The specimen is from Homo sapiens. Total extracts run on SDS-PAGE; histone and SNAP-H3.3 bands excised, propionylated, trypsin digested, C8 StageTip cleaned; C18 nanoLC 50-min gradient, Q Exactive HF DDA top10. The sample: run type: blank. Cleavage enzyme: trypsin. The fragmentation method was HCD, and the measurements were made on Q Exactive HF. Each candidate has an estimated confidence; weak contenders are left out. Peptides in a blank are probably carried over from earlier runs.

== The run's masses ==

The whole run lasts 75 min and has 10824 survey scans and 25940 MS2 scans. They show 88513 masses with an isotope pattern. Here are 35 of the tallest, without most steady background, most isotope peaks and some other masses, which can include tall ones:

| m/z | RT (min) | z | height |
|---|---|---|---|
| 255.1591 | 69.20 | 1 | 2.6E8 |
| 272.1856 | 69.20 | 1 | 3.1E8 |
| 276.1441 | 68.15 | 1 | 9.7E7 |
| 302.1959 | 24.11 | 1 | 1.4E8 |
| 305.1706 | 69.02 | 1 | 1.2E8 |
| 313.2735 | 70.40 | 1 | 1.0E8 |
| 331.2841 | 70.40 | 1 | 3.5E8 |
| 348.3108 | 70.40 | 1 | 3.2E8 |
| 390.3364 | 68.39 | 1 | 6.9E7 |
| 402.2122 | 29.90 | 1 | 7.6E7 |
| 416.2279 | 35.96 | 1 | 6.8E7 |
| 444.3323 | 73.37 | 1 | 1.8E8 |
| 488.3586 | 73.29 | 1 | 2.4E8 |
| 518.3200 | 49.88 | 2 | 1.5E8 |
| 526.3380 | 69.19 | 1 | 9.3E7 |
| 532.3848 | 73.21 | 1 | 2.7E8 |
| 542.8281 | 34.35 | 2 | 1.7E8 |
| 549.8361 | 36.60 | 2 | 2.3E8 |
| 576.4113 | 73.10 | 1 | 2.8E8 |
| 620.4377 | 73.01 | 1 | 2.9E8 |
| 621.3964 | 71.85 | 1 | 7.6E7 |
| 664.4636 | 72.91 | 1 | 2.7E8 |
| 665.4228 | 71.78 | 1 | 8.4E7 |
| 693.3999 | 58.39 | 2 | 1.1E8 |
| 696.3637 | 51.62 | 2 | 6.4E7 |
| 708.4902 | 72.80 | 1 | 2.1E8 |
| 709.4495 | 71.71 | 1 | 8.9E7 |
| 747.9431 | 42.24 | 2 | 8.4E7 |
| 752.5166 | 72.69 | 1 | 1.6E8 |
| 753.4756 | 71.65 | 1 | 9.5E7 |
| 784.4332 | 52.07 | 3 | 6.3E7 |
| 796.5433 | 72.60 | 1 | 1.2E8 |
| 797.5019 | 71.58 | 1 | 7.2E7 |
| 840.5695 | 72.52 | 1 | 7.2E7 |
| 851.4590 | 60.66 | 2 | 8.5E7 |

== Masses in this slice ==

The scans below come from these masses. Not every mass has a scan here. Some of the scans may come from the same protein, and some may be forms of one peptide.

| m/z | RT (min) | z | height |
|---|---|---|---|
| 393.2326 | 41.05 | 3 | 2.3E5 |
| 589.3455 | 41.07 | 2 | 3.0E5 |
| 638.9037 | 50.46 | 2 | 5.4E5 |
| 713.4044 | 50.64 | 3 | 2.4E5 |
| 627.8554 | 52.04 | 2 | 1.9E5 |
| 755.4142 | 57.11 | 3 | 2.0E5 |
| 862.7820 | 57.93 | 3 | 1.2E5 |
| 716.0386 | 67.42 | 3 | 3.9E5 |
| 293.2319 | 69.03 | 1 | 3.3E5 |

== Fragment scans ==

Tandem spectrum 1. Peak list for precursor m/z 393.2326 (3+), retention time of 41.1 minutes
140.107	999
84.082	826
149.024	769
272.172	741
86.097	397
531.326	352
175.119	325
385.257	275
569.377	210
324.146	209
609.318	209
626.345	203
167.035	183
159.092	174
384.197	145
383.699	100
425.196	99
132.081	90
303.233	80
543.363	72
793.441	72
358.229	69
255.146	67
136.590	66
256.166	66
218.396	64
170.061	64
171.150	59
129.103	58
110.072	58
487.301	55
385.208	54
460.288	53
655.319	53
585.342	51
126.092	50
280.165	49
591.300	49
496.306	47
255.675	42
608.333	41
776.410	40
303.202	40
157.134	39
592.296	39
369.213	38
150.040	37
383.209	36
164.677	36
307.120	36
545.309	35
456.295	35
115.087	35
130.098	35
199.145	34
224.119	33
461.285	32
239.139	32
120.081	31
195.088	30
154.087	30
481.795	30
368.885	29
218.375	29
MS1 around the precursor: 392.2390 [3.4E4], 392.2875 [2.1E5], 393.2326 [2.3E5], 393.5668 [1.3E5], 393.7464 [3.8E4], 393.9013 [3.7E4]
Labelled peaks: 175.12 = y1, 272.17 = y2, 136.59 = y2 2+, 385.26 = y3, 569.38 = y4, 496.31 = y7 2+, 324.15 = b2, 425.20 = b3, 609.32 = b4, 793.44 = b5, 255.15 = y2-NH3, 487.30 = y7-H2O 2+, 591.30 = b4-H2O, 592.30 = b4-NH3, 776.41 = b5-NH3, 86.10 = immonium L/I, 110.07 = immonium H, 159.09 = immonium W
Peptide: WHTK(prop)K(prop)LPR
Confidence: 90%
Protein: Large ribosomal subunit protein uL3 (RPL3, P39023) (or a close relative)

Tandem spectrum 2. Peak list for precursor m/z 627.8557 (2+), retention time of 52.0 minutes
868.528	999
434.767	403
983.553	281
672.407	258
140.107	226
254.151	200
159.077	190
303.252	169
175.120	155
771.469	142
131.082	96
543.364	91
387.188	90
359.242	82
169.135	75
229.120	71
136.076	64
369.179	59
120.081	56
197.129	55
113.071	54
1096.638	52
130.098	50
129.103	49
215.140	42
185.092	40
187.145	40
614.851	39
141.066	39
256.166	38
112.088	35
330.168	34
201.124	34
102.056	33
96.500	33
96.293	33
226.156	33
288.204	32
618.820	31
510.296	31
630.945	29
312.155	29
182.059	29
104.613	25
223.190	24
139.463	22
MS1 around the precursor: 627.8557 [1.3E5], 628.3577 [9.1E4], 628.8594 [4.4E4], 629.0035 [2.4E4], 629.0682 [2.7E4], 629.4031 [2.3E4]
Labelled peaks: 175.12 = y1, 288.20 = y2, 359.24 = y3, 543.36 = y4, 672.41 = y5, 771.47 = y6, 868.53 = y7, 434.77 = y7 2+, 983.55 = y8, 1096.64 = y9, 159.08 = b2, 387.19 = b4, 141.07 = b2-H2O, 254.15 = b3-H2O, 369.18 = b4-H2O, 131.08 = a2, 169.14 = internal-PV-CO, 187.15 = internal-TL-CO, 197.13 = internal-PV, 201.12 = internal-LD-CO, 215.14 = internal-TL, 229.12 = internal-LD, 256.17 = internal-K(prop)A, 312.16 = internal-DPV, 330.17 = internal-TLD, 510.30 = internal-PVEK(prop), 102.06 = immonium E, 112.09 = immonium R-NH3
Peptide: GTLDPVEK(prop)ALR
Confidence: 90%
Protein: Heat shock cognate 71 kDa protein (HSPA8, P11142)

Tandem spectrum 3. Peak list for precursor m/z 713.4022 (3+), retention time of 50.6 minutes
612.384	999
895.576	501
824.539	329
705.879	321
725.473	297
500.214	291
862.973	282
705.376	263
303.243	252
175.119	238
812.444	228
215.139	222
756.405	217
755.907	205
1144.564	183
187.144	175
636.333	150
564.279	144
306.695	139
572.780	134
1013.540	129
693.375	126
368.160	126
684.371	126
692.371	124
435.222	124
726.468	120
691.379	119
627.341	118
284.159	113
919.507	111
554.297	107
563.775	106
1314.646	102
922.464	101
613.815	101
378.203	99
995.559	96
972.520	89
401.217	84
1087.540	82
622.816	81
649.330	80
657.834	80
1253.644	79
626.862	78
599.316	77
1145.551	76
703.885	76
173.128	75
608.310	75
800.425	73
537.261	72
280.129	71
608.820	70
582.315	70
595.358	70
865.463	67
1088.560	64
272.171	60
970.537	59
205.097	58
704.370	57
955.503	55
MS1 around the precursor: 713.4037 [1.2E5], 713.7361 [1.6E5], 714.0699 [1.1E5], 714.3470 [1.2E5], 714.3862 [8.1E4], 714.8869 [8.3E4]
Labelled peaks: 175.12 = y1, 612.38 = y5, 306.70 = y5 2+, 725.47 = y6, 824.54 = y7, 895.58 = y8, 272.17 = b4 2+, 800.43 = b6, 972.52 = b8, 1087.54 = b9, 1144.56 = b10, 572.78 = b10 2+, 1314.65 = b12, 657.83 = b12 2+, 812.44 = b15 2+, 595.36 = y5-NH3, 955.50 = b8-NH3, 563.78 = b10-H2O 2+, 564.28 = b10-NH3 2+, 613.82 = b11-NH3 2+, 649.33 = b12-NH3 2+
Peptide: TTRK(prop)EQTADGVAVIPVLQR
Confidence: 85%
Protein: ADP-sugar pyrophosphatase (NUDT5, Q9UKK9)

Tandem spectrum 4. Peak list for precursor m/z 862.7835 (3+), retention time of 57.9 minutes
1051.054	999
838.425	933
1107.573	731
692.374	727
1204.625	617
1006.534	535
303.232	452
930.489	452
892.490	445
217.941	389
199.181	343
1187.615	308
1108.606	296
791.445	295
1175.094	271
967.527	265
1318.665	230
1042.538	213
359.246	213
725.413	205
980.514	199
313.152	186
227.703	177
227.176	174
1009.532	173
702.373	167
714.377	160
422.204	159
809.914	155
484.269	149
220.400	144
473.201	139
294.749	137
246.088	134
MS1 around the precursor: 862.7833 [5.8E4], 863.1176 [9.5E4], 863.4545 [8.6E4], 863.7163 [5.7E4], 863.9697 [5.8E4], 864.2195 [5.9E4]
Labelled peaks: 359.25 = y2, 692.37 = y5, 791.45 = y6, 892.49 = y7, 1006.53 = y8, 1107.57 = y9, 1204.63 = y10, 1318.67 = y11, 227.18 = b2, 725.41 = b7, 967.53 = b9, 484.27 = b9 2+, 1187.62 = y10-NH3, 199.18 = a2, 313.15 = internal-NPT
Peptide: LIGDAAK(prop)NQVAMNPTNTVFDAK(prop)R
Confidence: 90%
Protein: Heat shock cognate 71 kDa protein (HSPA8, P11142)

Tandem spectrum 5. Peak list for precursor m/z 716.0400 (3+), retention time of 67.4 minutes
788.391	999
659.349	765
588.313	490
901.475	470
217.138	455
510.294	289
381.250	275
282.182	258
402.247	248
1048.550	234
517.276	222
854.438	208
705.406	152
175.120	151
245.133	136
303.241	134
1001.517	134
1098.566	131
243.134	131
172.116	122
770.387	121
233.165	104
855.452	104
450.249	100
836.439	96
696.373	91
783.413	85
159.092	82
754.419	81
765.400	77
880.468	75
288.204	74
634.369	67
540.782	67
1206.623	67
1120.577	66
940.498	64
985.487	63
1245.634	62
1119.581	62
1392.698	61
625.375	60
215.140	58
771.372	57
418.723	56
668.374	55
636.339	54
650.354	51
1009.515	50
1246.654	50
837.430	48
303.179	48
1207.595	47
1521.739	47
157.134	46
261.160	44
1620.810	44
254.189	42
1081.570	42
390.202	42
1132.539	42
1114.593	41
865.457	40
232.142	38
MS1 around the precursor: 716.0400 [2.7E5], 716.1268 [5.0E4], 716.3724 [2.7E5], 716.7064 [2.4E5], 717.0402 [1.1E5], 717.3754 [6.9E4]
Labelled peaks: 175.12 = y1, 288.20 = y2, 402.25 = y3, 517.28 = y4, 588.31 = y5, 659.35 = y6, 788.39 = y7, 901.48 = y8, 1048.55 = y9, 1119.58 = y10, 1206.62 = y11, 1392.70 = y12, 1521.74 = y13, 1620.81 = y14, 245.13 = b2, 625.38 = b5, 754.42 = b6, 940.50 = b7, 1098.57 = b9, 1245.63 = b10, 770.39 = y7-H2O, 771.37 = y7-NH3, 1009.52 = b8-H2O, 540.78 = b9-H2O 2+, 217.14 = a2, 215.14 = internal-LE-CO, 233.17 = internal-FL-CO, 243.13 = internal-LE, 254.19 = internal-PK(prop)-CO, 261.16 = internal-FL, 282.18 = internal-PK(prop), 381.25 = internal-PK(prop)V, 390.20 = internal-FLE, 510.29 = internal-PK(prop)VE, 696.37 = internal-PK(prop)VEW, 159.09 = immonium W, 1120.58 = y10 13C
Peptide: MIPK(prop)VEWSAFLEAADNLR
Confidence: 85%
Protein: Multifunctional methyltransferase subunit TRM112-like protein (TRMT112, Q9UI30)

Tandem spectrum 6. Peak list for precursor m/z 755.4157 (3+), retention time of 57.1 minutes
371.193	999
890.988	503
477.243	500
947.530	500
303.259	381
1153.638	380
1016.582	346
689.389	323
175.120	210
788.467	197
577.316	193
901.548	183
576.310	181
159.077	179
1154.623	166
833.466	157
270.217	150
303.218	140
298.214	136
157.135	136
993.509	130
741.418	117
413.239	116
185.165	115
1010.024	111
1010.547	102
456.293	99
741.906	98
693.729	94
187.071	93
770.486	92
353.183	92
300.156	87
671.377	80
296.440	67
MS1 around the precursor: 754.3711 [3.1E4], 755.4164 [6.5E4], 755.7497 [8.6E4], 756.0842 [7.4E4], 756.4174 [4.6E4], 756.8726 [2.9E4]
Labelled peaks: 175.12 = y1, 477.24 = y5, 576.31 = y6, 689.39 = y7, 788.47 = y8, 901.55 = y9, 1016.58 = y10, 1153.64 = y11, 577.32 = y11 2+, 741.42 = y14 2+, 833.47 = y15 2+, 890.99 = y16 2+, 947.53 = y17 2+, 187.07 = b2, 371.19 = b3, 300.16 = b5 2+, 671.38 = y7-H2O, 353.18 = b3-H2O, 159.08 = a2, 270.22 = internal-K(prop)L-CO, 298.21 = internal-K(prop)L, 413.24 = internal-K(prop)LD
Peptide: DAK(prop)LDK(prop)SQIHDIVLVGGSTR
Confidence: 90%
Protein: Heat shock cognate 71 kDa protein (HSPA8, P11142)

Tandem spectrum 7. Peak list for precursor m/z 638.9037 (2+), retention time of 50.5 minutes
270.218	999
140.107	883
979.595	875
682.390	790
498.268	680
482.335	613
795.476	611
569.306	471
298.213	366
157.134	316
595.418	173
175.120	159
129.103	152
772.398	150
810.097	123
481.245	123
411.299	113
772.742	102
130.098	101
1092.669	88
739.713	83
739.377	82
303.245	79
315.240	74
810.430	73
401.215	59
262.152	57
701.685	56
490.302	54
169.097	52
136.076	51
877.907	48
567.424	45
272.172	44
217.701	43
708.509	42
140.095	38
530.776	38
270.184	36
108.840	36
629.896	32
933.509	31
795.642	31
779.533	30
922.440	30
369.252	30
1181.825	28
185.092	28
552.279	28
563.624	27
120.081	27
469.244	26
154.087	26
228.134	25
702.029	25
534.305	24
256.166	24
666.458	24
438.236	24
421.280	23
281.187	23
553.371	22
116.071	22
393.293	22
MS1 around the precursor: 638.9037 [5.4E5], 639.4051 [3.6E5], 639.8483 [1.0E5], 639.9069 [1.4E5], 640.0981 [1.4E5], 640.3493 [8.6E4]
Labelled peaks: 569.31 = y5, 682.39 = y6, 795.48 = y7, 979.60 = y8, 490.30 = y8 2+, 298.21 = b2, 482.34 = b3, 595.42 = b4, 708.51 = b5, 129.10 = y1-H2O, 552.28 = y5-NH3, 281.19 = b2-NH3, 270.22 = a2, 567.42 = a4, 629.90 = parent-H2O 2+, 369.25 = internal-K(prop)K(prop), 411.30 = internal-K(prop)LI
Peptide: IK(prop)K(prop)LIPNPNK
Confidence: 40%
Protein: Ribonuclease P protein subunit p38 (RPP38, P78345), if the peptide is right

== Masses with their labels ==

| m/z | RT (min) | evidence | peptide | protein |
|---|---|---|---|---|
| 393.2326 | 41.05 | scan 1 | WHTK(prop)K(prop)LPR | RPL3 (or a close relative) |
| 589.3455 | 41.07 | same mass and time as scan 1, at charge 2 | WHTK(prop)K(prop)LPR | RPL3 (or a close relative) |
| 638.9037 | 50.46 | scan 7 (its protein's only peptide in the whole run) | IK(prop)K(prop)LIPNPNK (only a guess) | RPP38, if the peptide is right (rests on one peptide) |
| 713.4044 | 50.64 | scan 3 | TTRK(prop)EQTADGVAVIPVLQR | NUDT5 |
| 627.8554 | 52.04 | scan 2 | GTLDPVEK(prop)ALR | HSPA8 |
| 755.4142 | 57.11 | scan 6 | DAK(prop)LDK(prop)SQIHDIVLVGGSTR | HSPA8 |
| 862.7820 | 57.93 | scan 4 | LIGDAAK(prop)NQVAMNPTNTVFDAK(prop)R | HSPA8 |
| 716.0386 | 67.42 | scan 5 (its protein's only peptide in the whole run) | MIPK(prop)VEWSAFLEAADNLR | TRMT112 (rests on one peptide) |
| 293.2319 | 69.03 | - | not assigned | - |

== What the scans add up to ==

- Scans 2, 4 and 6: 3 peptides of Heat shock cognate 71 kDa protein (HSPA8, P11142). These scans cover residues 50-72 and 312-342 of its 646 residues.